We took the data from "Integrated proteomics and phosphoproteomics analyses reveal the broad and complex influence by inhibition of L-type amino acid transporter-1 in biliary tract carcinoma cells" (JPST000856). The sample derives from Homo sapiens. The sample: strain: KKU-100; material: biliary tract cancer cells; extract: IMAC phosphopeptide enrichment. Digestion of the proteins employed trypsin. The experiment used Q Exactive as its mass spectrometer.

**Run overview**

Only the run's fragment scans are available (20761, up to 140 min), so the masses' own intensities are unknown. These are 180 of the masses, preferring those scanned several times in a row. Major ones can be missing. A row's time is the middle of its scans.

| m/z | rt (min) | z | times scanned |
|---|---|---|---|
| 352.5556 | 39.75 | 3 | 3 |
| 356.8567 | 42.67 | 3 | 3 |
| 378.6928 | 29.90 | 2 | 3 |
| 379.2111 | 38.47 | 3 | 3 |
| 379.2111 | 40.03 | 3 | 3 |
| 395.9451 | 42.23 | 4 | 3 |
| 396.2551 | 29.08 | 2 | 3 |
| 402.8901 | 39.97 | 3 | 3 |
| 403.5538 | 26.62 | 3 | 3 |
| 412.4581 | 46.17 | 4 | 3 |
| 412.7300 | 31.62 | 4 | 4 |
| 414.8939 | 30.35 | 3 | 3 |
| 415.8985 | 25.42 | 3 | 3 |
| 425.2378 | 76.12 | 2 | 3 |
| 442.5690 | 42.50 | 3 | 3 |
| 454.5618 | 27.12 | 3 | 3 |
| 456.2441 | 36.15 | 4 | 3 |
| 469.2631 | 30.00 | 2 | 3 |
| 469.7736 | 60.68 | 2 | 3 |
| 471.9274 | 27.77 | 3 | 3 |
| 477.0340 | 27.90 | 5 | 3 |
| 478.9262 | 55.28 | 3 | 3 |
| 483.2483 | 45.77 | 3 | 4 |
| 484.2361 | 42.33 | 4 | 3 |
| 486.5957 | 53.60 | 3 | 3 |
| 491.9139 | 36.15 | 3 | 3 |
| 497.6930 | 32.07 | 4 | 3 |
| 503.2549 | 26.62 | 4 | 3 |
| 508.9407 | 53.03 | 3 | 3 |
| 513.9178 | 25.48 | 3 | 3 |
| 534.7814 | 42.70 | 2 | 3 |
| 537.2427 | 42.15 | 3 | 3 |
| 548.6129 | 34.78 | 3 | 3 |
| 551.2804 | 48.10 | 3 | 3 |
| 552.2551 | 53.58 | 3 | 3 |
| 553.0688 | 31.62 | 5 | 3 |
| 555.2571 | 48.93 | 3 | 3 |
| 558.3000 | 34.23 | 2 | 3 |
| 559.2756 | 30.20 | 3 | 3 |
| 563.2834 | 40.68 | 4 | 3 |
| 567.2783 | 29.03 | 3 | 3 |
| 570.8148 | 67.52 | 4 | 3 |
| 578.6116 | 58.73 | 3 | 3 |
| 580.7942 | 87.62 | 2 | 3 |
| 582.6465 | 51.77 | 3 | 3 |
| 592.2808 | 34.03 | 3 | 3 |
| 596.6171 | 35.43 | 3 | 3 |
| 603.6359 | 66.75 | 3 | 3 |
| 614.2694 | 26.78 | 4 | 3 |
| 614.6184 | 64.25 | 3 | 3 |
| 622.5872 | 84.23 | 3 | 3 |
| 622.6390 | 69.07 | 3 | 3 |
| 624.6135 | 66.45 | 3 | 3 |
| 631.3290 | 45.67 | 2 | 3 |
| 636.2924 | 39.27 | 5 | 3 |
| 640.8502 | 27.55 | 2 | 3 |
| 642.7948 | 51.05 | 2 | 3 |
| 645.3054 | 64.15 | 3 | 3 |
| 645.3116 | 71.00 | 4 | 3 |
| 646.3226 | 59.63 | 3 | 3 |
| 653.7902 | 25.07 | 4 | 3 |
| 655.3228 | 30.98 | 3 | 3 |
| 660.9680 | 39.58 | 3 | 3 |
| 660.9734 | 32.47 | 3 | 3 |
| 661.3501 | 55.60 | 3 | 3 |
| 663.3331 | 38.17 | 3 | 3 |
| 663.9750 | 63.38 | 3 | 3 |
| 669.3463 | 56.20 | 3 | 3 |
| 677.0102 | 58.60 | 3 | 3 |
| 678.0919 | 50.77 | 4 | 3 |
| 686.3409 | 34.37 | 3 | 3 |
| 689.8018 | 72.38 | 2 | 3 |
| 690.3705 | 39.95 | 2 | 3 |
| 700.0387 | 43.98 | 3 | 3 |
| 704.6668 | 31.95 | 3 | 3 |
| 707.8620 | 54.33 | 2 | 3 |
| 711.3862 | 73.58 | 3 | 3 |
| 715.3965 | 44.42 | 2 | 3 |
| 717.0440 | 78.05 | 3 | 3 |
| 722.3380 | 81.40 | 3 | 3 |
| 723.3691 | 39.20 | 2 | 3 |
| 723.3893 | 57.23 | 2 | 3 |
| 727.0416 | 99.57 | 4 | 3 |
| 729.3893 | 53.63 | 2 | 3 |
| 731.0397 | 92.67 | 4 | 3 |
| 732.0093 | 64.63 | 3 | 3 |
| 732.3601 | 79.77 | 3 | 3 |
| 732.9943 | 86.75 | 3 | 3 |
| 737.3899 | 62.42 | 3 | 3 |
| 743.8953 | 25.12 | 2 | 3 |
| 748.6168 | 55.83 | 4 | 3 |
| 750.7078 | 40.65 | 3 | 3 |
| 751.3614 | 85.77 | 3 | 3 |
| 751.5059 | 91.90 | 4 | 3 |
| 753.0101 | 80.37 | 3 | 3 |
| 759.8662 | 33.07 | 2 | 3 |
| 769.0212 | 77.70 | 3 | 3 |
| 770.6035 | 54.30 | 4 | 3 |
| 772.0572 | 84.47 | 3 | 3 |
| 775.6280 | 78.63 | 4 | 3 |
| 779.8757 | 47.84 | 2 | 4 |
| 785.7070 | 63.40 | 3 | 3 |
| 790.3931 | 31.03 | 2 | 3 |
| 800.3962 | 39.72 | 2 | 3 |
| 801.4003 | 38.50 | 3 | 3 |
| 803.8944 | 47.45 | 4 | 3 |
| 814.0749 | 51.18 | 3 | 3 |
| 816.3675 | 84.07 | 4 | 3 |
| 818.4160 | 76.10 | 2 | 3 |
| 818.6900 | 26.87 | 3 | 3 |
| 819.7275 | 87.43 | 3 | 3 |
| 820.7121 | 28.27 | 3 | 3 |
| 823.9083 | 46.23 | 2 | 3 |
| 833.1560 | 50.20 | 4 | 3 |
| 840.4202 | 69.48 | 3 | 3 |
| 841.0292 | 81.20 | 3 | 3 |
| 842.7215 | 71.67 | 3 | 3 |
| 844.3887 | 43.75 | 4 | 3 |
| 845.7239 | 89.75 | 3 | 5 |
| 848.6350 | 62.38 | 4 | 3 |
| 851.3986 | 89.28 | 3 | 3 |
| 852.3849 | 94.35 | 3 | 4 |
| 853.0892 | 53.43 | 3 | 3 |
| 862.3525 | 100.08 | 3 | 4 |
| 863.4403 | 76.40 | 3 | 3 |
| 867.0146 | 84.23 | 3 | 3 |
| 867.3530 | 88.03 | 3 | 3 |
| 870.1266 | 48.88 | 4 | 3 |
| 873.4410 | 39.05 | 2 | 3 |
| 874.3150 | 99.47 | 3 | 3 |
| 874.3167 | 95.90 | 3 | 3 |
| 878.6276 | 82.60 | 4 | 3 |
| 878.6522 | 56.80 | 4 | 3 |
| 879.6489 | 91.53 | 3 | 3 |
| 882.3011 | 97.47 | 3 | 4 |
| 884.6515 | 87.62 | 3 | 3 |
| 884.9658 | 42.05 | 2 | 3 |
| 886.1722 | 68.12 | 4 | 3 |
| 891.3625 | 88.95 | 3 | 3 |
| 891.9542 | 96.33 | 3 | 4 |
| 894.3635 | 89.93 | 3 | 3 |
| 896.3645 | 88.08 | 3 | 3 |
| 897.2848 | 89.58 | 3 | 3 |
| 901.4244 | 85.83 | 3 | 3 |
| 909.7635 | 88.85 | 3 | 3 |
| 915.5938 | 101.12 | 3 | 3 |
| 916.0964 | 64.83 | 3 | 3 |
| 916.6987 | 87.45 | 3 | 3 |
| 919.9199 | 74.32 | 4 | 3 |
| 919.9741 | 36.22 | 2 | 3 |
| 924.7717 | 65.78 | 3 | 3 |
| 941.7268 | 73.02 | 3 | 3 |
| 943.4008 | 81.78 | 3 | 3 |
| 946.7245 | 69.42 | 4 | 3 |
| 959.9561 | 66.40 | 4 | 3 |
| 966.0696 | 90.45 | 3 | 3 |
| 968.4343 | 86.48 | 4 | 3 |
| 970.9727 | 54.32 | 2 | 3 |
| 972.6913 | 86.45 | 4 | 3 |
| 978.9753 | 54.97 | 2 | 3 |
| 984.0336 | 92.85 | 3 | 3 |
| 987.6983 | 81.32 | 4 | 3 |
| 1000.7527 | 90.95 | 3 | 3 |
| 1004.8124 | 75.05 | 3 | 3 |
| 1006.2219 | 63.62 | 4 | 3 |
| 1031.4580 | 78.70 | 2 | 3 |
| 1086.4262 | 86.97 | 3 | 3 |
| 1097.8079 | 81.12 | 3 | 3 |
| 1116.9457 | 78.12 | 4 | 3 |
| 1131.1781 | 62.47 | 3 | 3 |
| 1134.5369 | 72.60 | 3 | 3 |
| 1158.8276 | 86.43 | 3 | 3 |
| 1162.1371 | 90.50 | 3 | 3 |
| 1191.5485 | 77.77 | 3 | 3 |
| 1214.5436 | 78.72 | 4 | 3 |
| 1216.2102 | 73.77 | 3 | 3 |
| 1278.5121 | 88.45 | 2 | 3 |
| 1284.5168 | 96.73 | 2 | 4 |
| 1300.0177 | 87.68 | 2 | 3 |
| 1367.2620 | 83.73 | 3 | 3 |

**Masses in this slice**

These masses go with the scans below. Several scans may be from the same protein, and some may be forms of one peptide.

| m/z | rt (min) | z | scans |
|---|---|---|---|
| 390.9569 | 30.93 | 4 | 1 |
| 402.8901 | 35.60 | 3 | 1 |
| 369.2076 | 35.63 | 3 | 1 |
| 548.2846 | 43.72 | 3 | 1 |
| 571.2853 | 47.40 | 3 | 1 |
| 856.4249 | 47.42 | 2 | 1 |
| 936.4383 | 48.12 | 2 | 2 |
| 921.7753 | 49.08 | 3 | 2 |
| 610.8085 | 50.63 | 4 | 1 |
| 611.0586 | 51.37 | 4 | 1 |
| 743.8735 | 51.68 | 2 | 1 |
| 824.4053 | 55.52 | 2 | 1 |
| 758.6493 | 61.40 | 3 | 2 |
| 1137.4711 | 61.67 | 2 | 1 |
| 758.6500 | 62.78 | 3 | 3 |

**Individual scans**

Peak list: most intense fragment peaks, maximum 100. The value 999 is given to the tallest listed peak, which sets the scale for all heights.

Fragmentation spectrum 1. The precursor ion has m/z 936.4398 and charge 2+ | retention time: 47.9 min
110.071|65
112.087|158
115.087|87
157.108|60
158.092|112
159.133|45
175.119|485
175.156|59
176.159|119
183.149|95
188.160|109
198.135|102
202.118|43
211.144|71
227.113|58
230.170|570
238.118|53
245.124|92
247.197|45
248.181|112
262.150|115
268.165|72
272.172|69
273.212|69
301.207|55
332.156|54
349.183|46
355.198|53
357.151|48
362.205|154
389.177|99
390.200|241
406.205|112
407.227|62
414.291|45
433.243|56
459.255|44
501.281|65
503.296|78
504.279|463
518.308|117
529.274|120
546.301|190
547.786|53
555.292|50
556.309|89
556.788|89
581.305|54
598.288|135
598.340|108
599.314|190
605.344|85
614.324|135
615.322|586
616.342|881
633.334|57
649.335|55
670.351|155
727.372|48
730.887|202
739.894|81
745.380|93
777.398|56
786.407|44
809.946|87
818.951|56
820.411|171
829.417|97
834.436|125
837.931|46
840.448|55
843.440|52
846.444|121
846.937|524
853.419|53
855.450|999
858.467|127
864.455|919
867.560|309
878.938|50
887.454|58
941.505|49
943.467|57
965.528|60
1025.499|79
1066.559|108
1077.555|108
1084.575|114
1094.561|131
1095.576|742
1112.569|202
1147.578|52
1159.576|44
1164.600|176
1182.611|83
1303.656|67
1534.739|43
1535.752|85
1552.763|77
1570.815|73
Identified fragments: 175.12 y1 +R | 262.15 y2 +S | 349.18 y3 +S | 406.21 y4 +G | 616.34 y6 +PL | 745.38 y7 +E | 858.47 y8 +L | 1159.58 y11 +PGM(+15.99) | 390.20 b1 +(+229.16)-C(+57.02) | 546.30 b2 +R | 157.11 y1-18 | 158.09 y1-17 | 245.12 y2-17 | 332.16 y3-17 | 389.18 y4-17 | 501.28 y5-18 | 599.31 y6-17 | 727.37 y7-18 | 840.45 y8-18 | 941.51 y9-64 | 1095.58 y11-64 | 529.27 b2-17 | 615.32 b3-98 | 362.21 a1 | 518.31 a2 | 887.45 parent-98^2 | 268.17 int PLG | 355.20 int PLGS | 112.09 imm R-17 | 230.17 tag ion
Leading candidate: (+229.16)-C(+57.02)RS(+79.97)PGM(+15.99)LEPLGSSR - 99%
From: Serine/arginine repetitive matrix protein 2 (SRRM2, Q9UQ35)

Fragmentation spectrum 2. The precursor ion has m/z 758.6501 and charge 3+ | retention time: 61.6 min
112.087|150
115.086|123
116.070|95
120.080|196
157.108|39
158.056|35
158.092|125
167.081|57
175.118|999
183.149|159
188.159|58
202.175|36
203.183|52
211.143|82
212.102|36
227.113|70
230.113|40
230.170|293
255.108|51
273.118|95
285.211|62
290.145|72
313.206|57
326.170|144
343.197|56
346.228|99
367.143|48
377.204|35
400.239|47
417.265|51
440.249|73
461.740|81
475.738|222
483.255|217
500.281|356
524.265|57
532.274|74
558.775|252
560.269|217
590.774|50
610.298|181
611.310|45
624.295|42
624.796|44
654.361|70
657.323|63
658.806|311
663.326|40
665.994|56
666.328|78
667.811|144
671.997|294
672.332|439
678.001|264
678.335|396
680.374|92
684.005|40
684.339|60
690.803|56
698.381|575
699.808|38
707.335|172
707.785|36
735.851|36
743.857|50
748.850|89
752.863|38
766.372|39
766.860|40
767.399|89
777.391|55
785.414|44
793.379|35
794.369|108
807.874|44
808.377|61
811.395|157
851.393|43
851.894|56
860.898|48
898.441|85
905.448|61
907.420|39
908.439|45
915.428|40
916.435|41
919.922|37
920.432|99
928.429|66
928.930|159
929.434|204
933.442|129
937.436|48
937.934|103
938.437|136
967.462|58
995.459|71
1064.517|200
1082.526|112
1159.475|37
Identified fragments: 175.12 y1 +R | 290.15 y2 +D | 500.28 y4 +PL | 698.38 y6 +PT | 377.20 b1 +(+229.16)-M(+15.99) | 157.11 y1-18 | 158.09 y1-17 | 273.12 y2-17 | 483.26 y4-17 | 680.37 y6-18 | 767.40 y7-98 | 898.44 y8-98 | 1082.53 y10-98 | 590.77 b8-98^2 | 326.17 int PLD | 112.09 imm R-17 | 120.08 imm F | 230.17 tag ion
Leading candidate: (+229.16)-M(+15.99)S(+79.97)C(+57.02)FSRPSMS(+79.97)PTPLDR - 75%; or (+229.16)-M(+15.99)SC(+57.02)FS(+79.97)RPSMS(+79.97)PTPLDR - 20%
The site of the modification is ambiguous.
From: Serine/arginine repetitive matrix protein 2 (SRRM2, Q9UQ35)

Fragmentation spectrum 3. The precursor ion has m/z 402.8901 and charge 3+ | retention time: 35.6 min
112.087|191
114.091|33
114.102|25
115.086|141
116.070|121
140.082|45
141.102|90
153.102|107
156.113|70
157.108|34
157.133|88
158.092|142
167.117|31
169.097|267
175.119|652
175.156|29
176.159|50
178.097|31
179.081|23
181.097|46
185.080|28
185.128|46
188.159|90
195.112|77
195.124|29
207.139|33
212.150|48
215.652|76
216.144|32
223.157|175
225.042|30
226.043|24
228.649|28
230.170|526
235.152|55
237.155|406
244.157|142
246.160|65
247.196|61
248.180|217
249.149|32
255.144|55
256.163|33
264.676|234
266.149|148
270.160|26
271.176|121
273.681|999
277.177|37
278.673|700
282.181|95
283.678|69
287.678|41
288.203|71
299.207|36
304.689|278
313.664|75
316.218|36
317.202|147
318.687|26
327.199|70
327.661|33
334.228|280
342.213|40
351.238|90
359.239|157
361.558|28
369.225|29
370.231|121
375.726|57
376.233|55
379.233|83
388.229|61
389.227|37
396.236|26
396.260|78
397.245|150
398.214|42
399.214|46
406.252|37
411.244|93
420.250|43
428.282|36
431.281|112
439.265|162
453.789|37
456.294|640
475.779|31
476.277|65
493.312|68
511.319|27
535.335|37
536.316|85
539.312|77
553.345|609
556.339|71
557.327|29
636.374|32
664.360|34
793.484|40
Identified fragments: 175.12 y1 +R | 288.20 y2 +I | 359.24 y3 +A | 456.29 y4 +P | 228.65 y4^2 | 553.35 y5 +P | 277.18 y5^2 | 317.20 b1 +(+229.16)-S | 237.16 b2^2 +R | 327.66 b3^2 +T(+79.97) | 157.11 y1-18 | 158.09 y1-17 | 271.18 y2-17 | 342.21 y3-17 | 439.27 y4-17 | 536.32 y5-17 | 556.34 b3-98 | 278.67 b3-98^2 | 327.20 b4-98^2 | 375.73 b5-98^2 | 411.24 b6-98^2 | 370.23 parent-98^3 | 266.15 int PPA | 282.18 int PAI | 379.23 int PPAI | 112.09 imm R-17 | 230.17 tag ion
Leading candidate: (+229.16)-SRT(+79.97)PPAIR - 99%
From: Serine/arginine repetitive matrix protein 2 (SRRM2, Q9UQ35)

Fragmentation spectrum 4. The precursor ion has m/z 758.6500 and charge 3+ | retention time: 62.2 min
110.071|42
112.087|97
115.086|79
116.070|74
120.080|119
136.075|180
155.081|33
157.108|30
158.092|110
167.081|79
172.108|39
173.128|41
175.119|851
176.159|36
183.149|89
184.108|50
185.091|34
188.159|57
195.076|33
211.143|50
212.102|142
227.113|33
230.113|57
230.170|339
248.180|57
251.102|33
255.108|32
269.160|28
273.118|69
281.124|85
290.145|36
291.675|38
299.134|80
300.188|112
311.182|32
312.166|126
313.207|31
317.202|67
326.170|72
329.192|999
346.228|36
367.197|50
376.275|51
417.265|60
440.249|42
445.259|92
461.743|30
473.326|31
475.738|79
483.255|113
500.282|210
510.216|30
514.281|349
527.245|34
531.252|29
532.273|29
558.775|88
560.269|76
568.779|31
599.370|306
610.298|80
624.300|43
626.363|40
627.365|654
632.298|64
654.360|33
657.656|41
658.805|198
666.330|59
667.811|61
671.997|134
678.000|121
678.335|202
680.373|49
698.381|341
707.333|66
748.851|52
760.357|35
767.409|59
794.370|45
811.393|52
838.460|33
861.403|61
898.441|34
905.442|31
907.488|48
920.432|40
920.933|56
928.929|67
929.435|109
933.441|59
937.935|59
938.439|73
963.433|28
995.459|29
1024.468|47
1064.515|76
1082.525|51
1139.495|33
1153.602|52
Identified fragments: 175.12 y1 +R | 290.15 y2 +D | 500.28 y4 +PL | 698.38 y6 +PT | 157.11 y1-18 | 158.09 y1-17 | 273.12 y2-17 | 483.26 y4-17 | 680.37 y6-18 | 767.41 y7-18 | 898.44 y8-18 | 1082.53 y10-98 | 560.27 b3-64 | 326.17 int PLD | 112.09 imm R-17 | 120.08 imm F | 230.17 tag ion
Leading candidate: (+229.16)-M(+15.99)SC(+57.02)FS(+79.97)RPS(+79.97)MSPTPLDR - 40%; or (+229.16)-MS(+79.97)C(+57.02)FSRPSM(+15.99)S(+79.97)PTPLDR - 20%; or (+229.16)-MSC(+57.02)FS(+79.97)RPSM(+15.99)S(+79.97)PTPLDR - 15%; or (+229.16)-MSC(+57.02)FSRPS(+79.97)M(+15.99)S(+79.97)PTPLDR - 5%
The site of the modification is ambiguous.
From: Serine/arginine repetitive matrix protein 2 (SRRM2, Q9UQ35)

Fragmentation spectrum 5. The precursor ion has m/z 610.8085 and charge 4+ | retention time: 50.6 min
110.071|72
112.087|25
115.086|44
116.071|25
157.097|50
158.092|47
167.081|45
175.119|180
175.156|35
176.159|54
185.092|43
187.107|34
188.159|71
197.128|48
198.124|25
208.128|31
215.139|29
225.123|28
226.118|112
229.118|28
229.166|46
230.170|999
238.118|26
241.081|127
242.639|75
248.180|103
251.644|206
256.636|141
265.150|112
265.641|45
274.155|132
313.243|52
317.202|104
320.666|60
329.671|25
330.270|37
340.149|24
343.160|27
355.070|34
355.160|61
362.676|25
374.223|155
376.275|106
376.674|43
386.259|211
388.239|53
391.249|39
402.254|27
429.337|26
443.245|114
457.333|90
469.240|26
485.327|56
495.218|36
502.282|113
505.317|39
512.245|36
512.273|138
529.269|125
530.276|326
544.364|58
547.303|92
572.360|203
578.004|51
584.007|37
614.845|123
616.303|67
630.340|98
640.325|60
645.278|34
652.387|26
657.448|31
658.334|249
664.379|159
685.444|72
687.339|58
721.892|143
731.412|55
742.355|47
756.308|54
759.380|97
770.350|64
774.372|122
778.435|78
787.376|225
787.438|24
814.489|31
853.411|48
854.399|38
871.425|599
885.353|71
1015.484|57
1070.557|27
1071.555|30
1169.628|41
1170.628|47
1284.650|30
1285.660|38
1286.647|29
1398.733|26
Identified fragments: 175.12 y1 +R | 529.27 y4 +PQE | 616.30 y5 +S | 687.34 y6 +A | 774.37 y7 +S | 871.43 y8 +P | 614.85 y9^2 +K(+229.16) | 664.38 y10^2 +V | 721.89 y11^2 +D | 778.44 y12^2 +L | 317.20 b1 +(+229.16)-S | 374.22 b2 +G | 756.31 b5 +S(+79.97)SQ | 885.35 b6 +E | 158.09 y1-17 | 512.25 y4-17 | 853.41 y8-18 | 854.40 y8-17 | 443.25 b3-98 | 530.28 b4-98 | 658.33 b5-98 | 787.38 b6-98 | 1015.48 b8-98 | 343.16 int PSAS | 355.16 int PQE | 572.36 int DVK(+229.16) | 685.44 int LDVK(+229.16) | 112.09 imm R-17 | 230.17 tag ion
Leading candidate: (+229.16)-SGS(+79.97)SQELDVK(+229.16)PSASPQER - 75%; or (+229.16)-SGSS(+79.97)QELDVK(+229.16)PSASPQER - 25%
The site of the modification is ambiguous.
From: Serine/arginine repetitive matrix protein 2 (SRRM2, Q9UQ35)

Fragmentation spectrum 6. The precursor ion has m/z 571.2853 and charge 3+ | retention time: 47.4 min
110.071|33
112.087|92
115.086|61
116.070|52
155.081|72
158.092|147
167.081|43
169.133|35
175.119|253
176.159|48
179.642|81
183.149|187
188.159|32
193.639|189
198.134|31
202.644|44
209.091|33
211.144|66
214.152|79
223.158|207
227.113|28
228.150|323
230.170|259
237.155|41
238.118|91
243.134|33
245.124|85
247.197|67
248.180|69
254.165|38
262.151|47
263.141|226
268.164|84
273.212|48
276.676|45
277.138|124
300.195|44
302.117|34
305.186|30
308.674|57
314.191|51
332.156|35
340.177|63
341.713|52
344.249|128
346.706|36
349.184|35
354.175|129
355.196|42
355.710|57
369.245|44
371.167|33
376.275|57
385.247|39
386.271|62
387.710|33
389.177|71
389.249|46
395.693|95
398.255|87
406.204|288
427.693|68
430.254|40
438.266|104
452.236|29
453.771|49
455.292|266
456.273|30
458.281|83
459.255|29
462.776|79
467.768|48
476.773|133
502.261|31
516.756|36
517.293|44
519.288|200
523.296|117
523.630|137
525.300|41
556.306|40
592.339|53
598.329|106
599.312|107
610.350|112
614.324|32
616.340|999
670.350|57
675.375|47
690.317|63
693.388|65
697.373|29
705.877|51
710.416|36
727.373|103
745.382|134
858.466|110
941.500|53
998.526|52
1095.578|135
Against scan 1, this peptide measures about 160.03 Da lighter. Recurring here: that scan's y1, y2, y3, y4, y6, y7 and y8. Shifted by that mass: that scan's b2 to 386.27 (b1 here).
Identified fragments: 175.12 y1 +R | 262.15 y2 +S | 349.18 y3 +S | 406.20 y4 +G | 519.29 y5 +L | 616.34 y6 +P | 308.67 y6^2 | 745.38 y7 +E | 858.47 y8 +L | 386.27 b1 +(+229.16)-R | 193.64 b1^2 | 277.14 b2^2 +S(+79.97) | 354.18 b4^2 +PG | 427.69 b5^2 +M(+15.99) | 158.09 y1-17 | 245.12 y2-17 | 332.16 y3-17 | 389.18 y4-17 | 502.26 y5-17 | 598.33 y6-18 | 599.31 y6-17 | 727.37 y7-18 | 941.50 y9-64 | 455.29 b2-98 | 228.15 b2-98^2 | 276.68 b3-98^2 | 690.32 b4-17 | 305.19 b4-98^2 | 998.53 b7-98 | 1095.58 b8-98 | 155.08 int PG | 183.15 int PL-28 | 211.14 int PL | 243.13 int LE | 268.16 int PLG | 302.12 int PGM(+15.99) | 355.20 int PLGS | 112.09 imm R-17 | 230.17 tag ion
Leading candidate: (+229.16)-RS(+79.97)PGM(+15.99)LEPLGSSR - 99%
From: Serine/arginine repetitive matrix protein 2 (SRRM2, Q9UQ35)

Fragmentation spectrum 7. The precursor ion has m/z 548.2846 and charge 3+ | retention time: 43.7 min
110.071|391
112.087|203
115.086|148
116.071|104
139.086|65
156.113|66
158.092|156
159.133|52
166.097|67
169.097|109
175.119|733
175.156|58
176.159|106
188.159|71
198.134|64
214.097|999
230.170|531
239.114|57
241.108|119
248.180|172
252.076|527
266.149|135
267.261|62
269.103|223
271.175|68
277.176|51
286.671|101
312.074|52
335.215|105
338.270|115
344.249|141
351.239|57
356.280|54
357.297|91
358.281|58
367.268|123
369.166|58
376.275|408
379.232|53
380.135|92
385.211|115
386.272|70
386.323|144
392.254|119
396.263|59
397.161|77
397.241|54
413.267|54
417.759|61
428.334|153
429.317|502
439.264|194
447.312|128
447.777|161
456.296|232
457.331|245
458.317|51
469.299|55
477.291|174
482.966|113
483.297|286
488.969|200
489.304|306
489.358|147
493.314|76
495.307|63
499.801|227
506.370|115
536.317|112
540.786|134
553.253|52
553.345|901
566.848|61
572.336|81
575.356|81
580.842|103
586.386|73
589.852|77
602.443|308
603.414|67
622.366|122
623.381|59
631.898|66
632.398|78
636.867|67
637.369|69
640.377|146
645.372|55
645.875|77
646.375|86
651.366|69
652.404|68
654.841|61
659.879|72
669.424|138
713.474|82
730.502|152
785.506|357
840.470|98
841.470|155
Identified fragments: 175.12 y1 +R | 456.30 y4 +PAI | 553.35 y5 +P | 277.18 y5^2 | 386.27 b1 +(+229.16)-R | 586.39 b3 +SL | 158.09 y1-17 | 271.18 y2-17 | 439.26 y4-17 | 536.32 y5-17 | 622.37 y6-98 | 669.42 b4-98 | 335.22 b4-98^2 | 413.27 b5-98^2 | 266.15 int PPA | 379.23 int PPAI | 112.09 imm R-17 | 230.17 tag ion
Leading candidate: (+229.16)-RSLT(+79.97)RS(+79.97)PPAIR - 80%; or (+229.16)-RS(+79.97)LTRS(+79.97)PPAIR - 15%
The site of the modification is ambiguous.
From: Serine/arginine repetitive matrix protein 2 (SRRM2, Q9UQ35)

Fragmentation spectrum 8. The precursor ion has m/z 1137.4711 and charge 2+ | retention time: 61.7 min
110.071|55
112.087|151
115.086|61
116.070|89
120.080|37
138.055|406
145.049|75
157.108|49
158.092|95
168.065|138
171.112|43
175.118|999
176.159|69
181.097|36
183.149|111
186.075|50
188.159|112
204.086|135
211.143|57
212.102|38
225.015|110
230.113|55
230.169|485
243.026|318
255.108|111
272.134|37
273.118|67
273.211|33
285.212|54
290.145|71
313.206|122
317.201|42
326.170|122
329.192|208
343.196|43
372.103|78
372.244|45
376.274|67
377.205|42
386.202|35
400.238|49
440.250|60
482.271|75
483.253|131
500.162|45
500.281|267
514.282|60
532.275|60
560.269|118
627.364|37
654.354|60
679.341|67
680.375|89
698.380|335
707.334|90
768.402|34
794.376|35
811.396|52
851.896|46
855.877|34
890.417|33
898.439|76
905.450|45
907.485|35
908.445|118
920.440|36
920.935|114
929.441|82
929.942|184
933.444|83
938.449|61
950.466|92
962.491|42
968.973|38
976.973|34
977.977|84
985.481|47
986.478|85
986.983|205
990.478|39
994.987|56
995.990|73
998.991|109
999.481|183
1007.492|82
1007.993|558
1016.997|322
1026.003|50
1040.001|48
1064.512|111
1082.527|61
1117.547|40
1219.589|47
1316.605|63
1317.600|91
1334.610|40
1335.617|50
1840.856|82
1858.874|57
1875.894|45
Identified fragments: 175.12 y1 +R | 290.15 y2 +D | 500.28 y4 +PL | 698.38 y6 +PT | 377.21 b1 +(+229.16)-M(+15.99) | 157.11 y1-18 | 158.09 y1-17 | 272.13 y2-18 | 273.12 y2-17 | 386.20 y3-17 | 482.27 y4-18 | 483.25 y4-17 | 680.38 y6-18 | 898.44 y8-98 | 985.48 y9-98 | 1082.53 y10-98 | 326.17 int PLD | 112.09 imm R-17 | 120.08 imm F | 230.17 tag ion
Leading candidate: (+229.16)-M(+15.99)S(+79.97)C(+57.02)FSRPSMS(+79.97)PTPLDR - 55%; or (+229.16)-M(+15.99)SC(+57.02)FS(+79.97)RPSMS(+79.97)PTPLDR - 35%
The site of the modification is ambiguous.
From: Serine/arginine repetitive matrix protein 2 (SRRM2, Q9UQ35)

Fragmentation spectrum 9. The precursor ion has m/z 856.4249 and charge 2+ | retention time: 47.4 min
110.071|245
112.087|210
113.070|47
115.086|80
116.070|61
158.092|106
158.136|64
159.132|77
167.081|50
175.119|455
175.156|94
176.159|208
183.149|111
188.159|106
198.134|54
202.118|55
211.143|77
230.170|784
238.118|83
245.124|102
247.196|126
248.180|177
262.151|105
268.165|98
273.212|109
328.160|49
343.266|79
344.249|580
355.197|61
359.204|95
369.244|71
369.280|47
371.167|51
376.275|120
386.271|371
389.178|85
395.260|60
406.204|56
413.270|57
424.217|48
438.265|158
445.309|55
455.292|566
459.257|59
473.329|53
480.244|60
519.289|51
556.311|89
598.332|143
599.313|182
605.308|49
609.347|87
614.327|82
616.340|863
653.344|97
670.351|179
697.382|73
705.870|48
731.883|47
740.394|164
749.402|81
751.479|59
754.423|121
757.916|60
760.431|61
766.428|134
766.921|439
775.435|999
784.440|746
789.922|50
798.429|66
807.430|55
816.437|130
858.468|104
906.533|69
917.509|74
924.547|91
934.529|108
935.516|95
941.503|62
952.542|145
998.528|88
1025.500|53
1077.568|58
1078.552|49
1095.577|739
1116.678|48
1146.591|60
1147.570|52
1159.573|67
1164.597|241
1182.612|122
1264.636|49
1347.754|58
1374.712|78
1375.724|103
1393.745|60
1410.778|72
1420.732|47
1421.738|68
The same neutral mass as scan 6, in a different charge state and at about the same time. Recurring here: scan 6's b1, y1, y2, y4, y5, y6 and y8.
Identified fragments: 175.12 y1 +R | 262.15 y2 +S | 406.20 y4 +GS | 519.29 y5 +L | 616.34 y6 +P | 858.47 y8 +LE | 1159.57 y11 +PGM(+15.99) | 386.27 b1 +(+229.16)-R | 158.09 y1-17 | 245.12 y2-17 | 389.18 y4-17 | 598.33 y6-18 | 599.31 y6-17 | 941.50 y9-64 | 455.29 b2-98 | 998.53 b7-98 | 1095.58 b8-98 | 807.43 parent-98^2 | 268.17 int PLG | 355.20 int PLGS | 112.09 imm R-17 | 230.17 tag ion
Leading candidate: (+229.16)-RS(+79.97)PGM(+15.99)LEPLGSSR - 99%
From: Serine/arginine repetitive matrix protein 2 (SRRM2, Q9UQ35)

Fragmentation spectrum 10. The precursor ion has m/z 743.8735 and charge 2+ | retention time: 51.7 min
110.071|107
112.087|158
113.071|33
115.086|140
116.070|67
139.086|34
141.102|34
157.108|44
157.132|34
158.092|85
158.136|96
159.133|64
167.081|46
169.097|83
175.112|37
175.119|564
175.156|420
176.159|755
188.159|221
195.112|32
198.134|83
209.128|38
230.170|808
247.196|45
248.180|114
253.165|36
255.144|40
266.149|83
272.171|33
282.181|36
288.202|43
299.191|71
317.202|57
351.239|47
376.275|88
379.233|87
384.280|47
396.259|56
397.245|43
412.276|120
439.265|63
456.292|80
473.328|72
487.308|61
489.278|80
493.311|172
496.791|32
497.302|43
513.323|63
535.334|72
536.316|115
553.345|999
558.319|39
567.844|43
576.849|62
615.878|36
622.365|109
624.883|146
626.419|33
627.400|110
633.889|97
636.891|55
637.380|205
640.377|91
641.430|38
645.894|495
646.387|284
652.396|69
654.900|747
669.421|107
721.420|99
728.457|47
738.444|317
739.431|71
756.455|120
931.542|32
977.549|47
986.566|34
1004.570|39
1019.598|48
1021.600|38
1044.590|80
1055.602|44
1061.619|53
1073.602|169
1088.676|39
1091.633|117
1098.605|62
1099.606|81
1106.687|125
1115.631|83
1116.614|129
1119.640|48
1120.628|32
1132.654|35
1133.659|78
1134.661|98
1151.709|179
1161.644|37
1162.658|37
Identified fragments: 175.12 y1 +R | 288.20 y2 +I | 456.29 y4 +PA | 553.35 y5 +P | 317.20 b1 +(+229.16)-S | 157.11 y1-18 | 158.09 y1-17 | 439.27 y4-17 | 536.32 y5-17 | 622.37 y6-98 | 412.28 b2-18 | 513.32 b3-98 | 669.42 b4-98 | 112.09 imm R-17 | 230.17 tag ion
Leading candidate: (+229.16)-SLT(+79.97)RS(+79.97)PPAIR - 75%; or (+229.16)-S(+79.97)LTRS(+79.97)PPAIR - 25%
The site of the modification is ambiguous.
From: Serine/arginine repetitive matrix protein 2 (SRRM2, Q9UQ35)

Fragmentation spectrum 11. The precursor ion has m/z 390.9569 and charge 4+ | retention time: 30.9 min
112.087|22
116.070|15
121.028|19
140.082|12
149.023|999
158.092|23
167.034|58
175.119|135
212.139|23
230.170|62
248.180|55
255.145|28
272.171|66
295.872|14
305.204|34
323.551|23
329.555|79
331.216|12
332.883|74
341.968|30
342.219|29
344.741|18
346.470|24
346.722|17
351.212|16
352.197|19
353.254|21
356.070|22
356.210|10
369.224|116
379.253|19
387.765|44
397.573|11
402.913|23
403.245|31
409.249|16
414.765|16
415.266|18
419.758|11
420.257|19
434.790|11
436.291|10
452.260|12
Identified fragments: 175.12 y1 +R | 272.17 y2 +P | 369.22 y3 +P | 331.22 b1 +(+229.16)-T | 344.74 b2^2 +K(+229.16) | 158.09 y1-17 | 255.15 y2-17 | 351.21 y3-18 | 352.20 y3-17 | 452.26 y4-98 | 379.25 b3-98^2 | 112.09 imm R-17 | 230.17 tag ion
Leading candidate: (+229.16)-TK(+229.16)S(+79.97)RT(+79.97)PPR - 95%
From: Serine/arginine repetitive matrix protein 2 (SRRM2, Q9UQ35)

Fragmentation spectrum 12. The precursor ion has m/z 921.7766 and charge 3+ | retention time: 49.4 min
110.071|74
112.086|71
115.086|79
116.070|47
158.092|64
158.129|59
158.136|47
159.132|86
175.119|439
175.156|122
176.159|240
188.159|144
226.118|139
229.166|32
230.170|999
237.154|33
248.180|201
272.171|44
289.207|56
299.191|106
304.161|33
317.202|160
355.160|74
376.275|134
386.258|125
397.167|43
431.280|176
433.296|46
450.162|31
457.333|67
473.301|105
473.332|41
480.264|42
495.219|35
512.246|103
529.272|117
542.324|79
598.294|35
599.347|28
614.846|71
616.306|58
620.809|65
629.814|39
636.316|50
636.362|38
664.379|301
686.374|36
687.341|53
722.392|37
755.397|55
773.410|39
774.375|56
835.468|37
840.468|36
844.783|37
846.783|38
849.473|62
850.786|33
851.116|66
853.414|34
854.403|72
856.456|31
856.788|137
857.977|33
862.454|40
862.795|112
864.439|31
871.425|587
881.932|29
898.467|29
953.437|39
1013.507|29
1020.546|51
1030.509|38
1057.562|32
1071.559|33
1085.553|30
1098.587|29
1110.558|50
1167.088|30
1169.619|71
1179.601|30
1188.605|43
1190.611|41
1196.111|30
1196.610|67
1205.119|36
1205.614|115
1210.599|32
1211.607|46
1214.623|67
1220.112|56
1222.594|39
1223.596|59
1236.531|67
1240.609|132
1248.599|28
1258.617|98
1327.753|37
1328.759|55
Identified fragments: 175.12 y1 +R | 304.16 y2 +E | 529.27 y4 +PQ | 616.31 y5 +S | 687.34 y6 +A | 774.38 y7 +S | 871.43 y8 +P | 614.85 y9^2 +K(+229.16) | 1327.75 y10 +V | 664.38 y10^2 | 317.20 b1 +(+229.16)-S | 473.30 b2 +R | 237.15 b2^2 | 158.09 y1-17 | 512.25 y4-17 | 598.29 y5-18 | 853.41 y8-18 | 854.40 y8-17 | 898.47 y14-17^2 | 542.32 b3-98 | 599.35 b4-98 | 686.37 b5-98 | 289.21 a1 | 355.16 int PQE | 112.09 imm R-17 | 230.17 tag ion | 1328.76 y10 13C
Leading candidate: (+229.16)-SRS(+79.97)GSS(+79.97)QELDVK(+229.16)PSASPQER - 65%; or (+229.16)-SRS(+79.97)GS(+79.97)SQELDVK(+229.16)PSASPQER - 15%; or (+229.16)-SRSGS(+79.97)S(+79.97)QELDVK(+229.16)PSASPQER - 10%
The site of the modification is ambiguous.
From: Serine/arginine repetitive matrix protein 2 (SRRM2, Q9UQ35)

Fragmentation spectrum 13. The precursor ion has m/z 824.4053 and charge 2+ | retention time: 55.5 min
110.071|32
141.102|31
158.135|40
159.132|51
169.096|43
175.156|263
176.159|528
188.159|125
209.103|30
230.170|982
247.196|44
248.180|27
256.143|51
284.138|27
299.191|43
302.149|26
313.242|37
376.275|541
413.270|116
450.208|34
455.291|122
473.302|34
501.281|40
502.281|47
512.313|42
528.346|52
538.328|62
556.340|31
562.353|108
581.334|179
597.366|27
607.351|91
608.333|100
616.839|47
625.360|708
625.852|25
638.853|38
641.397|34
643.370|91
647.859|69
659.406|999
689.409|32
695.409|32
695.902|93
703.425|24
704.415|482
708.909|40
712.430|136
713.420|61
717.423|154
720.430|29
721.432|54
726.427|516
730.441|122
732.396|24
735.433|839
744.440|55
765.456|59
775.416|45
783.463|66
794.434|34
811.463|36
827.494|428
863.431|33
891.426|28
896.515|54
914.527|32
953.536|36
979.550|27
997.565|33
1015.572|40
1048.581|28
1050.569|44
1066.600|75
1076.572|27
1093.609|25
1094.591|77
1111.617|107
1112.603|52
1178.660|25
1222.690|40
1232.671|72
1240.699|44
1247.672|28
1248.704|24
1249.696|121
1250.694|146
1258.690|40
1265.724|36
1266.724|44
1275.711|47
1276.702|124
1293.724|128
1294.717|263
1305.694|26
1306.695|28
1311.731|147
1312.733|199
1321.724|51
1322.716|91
Identified fragments: 376.28 y1 +K(+229.16) | 562.35 y2 +W | 659.41 y3 +P | 730.44 y4 +A | 827.49 y5 +P | 641.40 y3-18 | 712.43 y4-18 | 713.42 y4-17 | 896.52 y6-98 | 997.57 y7-98 | 455.29 b2-98 | 556.34 b3-98 | 891.43 b6-98 | 775.42 parent-98^2 | 230.17 tag ion
Leading candidate: (+229.16)-S(+79.97)RTS(+79.97)PAPWK(+229.16) - 80%; or (+229.16)-SRT(+79.97)S(+79.97)PAPWK(+229.16) - 10%; or (+229.16)-S(+79.97)RT(+79.97)SPAPWK(+229.16) - 10%
The site of the modification is ambiguous.
From: Serine/arginine repetitive matrix protein 2 (SRRM2, Q9UQ35)

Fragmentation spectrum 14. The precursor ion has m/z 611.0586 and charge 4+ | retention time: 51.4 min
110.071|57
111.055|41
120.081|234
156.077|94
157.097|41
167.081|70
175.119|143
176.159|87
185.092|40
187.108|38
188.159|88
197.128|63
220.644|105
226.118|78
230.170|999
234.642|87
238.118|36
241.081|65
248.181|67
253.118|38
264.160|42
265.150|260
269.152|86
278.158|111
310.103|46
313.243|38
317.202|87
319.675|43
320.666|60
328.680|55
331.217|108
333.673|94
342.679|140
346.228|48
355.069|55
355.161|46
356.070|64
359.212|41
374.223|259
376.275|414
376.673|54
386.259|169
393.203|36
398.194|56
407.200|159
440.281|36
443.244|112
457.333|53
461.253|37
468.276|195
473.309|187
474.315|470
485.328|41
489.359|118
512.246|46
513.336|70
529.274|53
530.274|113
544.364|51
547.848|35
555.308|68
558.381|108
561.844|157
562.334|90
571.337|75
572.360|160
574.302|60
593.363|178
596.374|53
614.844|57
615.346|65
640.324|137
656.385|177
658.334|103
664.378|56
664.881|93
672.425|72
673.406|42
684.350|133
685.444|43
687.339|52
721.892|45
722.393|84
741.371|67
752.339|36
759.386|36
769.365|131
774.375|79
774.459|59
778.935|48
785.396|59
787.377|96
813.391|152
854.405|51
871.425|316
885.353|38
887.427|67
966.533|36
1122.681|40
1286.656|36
Identified fragments: 175.12 y1 +R | 529.27 y4 +PQE | 687.34 y6 +AS | 774.38 y7 +S | 871.43 y8 +P | 614.84 y9^2 +K(+229.16) | 664.38 y10^2 +V | 721.89 y11^2 +D | 317.20 b1 +(+229.16)-S | 374.22 b2 +G | 461.25 b3 +S | 885.35 b6 +S(+79.97)QE | 785.40 b10^2 | 512.25 y4-17 | 854.41 y8-17 | 443.24 b3-18 | 530.27 b4-98 | 658.33 b5-98 | 787.38 b6-98 | 346.23 a2 | 230.17 tag ion | 615.35 y9^2 13C | 664.88 y10^2 13C | 722.39 y11^2 13C
Leading candidate: (+229.16)-SGSS(+79.97)QELDVK(+229.16)PSASPQER at M+1 - 80%; or (+229.16)-SGS(+79.97)SQELDVK(+229.16)PSASPQER at M+1 - 20%
The site of the modification is ambiguous.
From: Serine/arginine repetitive matrix protein 2 (SRRM2, Q9UQ35)

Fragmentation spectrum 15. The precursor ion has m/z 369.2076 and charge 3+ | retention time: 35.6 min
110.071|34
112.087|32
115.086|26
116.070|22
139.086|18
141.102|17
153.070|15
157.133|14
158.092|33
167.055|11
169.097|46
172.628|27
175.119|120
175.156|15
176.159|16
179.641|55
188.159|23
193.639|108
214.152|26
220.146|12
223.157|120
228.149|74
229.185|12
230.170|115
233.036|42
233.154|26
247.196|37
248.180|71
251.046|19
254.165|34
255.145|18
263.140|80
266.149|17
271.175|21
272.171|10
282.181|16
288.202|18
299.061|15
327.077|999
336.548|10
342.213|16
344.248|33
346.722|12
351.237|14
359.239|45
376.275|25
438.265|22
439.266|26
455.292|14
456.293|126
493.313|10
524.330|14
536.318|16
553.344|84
Identified fragments: 175.12 y1 +R | 288.20 y2 +I | 359.24 y3 +A | 456.29 y4 +P | 553.34 y5 +P | 193.64 b1^2 +(+229.16)-R | 158.09 y1-17 | 271.18 y2-17 | 342.21 y3-17 | 439.27 y4-17 | 536.32 y5-17 | 455.29 b2-98 | 228.15 b2-98^2 | 336.55 parent-98^3 | 266.15 int PPA | 282.18 int PAI | 112.09 imm R-17 | 230.17 tag ion
Leading candidate: (+229.16)-RS(+79.97)PPAIR - 99%
From: Serine/arginine repetitive matrix protein 2 (SRRM2, Q9UQ35)

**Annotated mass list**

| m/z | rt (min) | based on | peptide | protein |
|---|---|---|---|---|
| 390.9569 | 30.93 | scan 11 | (+229.16)-TK(+229.16)S(+79.97)RT(+79.97)PPR | SRRM2 |
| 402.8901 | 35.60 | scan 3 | (+229.16)-SRT(+79.97)PPAIR | SRRM2 |
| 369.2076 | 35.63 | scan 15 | (+229.16)-RS(+79.97)PPAIR | SRRM2 |
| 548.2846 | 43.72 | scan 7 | (+229.16)-RSLT(+79.97)RS(+79.97)PPAIR (site uncertain) | SRRM2 |
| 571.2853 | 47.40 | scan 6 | (+229.16)-RS(+79.97)PGM(+15.99)LEPLGSSR | SRRM2 |
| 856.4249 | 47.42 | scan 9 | (+229.16)-RS(+79.97)PGM(+15.99)LEPLGSSR | SRRM2 |
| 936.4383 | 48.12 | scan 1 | (+229.16)-C(+57.02)RS(+79.97)PGM(+15.99)LEPLGSSR | SRRM2 |
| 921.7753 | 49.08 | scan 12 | (+229.16)-SRS(+79.97)GSS(+79.97)QELDVK(+229.16)PSASPQER (site uncertain) | SRRM2 |
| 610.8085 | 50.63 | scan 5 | (+229.16)-SGS(+79.97)SQELDVK(+229.16)PSASPQER (site uncertain) | SRRM2 |
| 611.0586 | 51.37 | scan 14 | (+229.16)-SGSS(+79.97)QELDVK(+229.16)PSASPQER at M+1 (site uncertain) | SRRM2 |
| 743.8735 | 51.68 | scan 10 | (+229.16)-SLT(+79.97)RS(+79.97)PPAIR (site uncertain) | SRRM2 |
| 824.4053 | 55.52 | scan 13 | (+229.16)-S(+79.97)RTS(+79.97)PAPWK(+229.16) (site uncertain) | SRRM2 |
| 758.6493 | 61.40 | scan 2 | (+229.16)-M(+15.99)S(+79.97)C(+57.02)FSRPSMS(+79.97)PTPLDR (site uncertain) | SRRM2 |
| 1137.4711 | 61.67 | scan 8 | (+229.16)-M(+15.99)S(+79.97)C(+57.02)FSRPSMS(+79.97)PTPLDR (site uncertain) | SRRM2 |
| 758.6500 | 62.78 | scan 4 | (+229.16)-M(+15.99)SC(+57.02)FS(+79.97)RPS(+79.97)MSPTPLDR (site uncertain) | SRRM2 |

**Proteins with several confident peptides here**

- Scans 1, 2, 3, 4, 5, 6, 7, 8, 9, 10, 11, 12, 13, 14 and 15: 11 peptides of Serine/arginine repetitive matrix protein 2 (SRRM2, Q9UQ35). These scans cover residues 1537-1556, 1680-1687, 1854-1862, 2020-2027, 2066-2076 and 2114-2143 of its 2752 residues.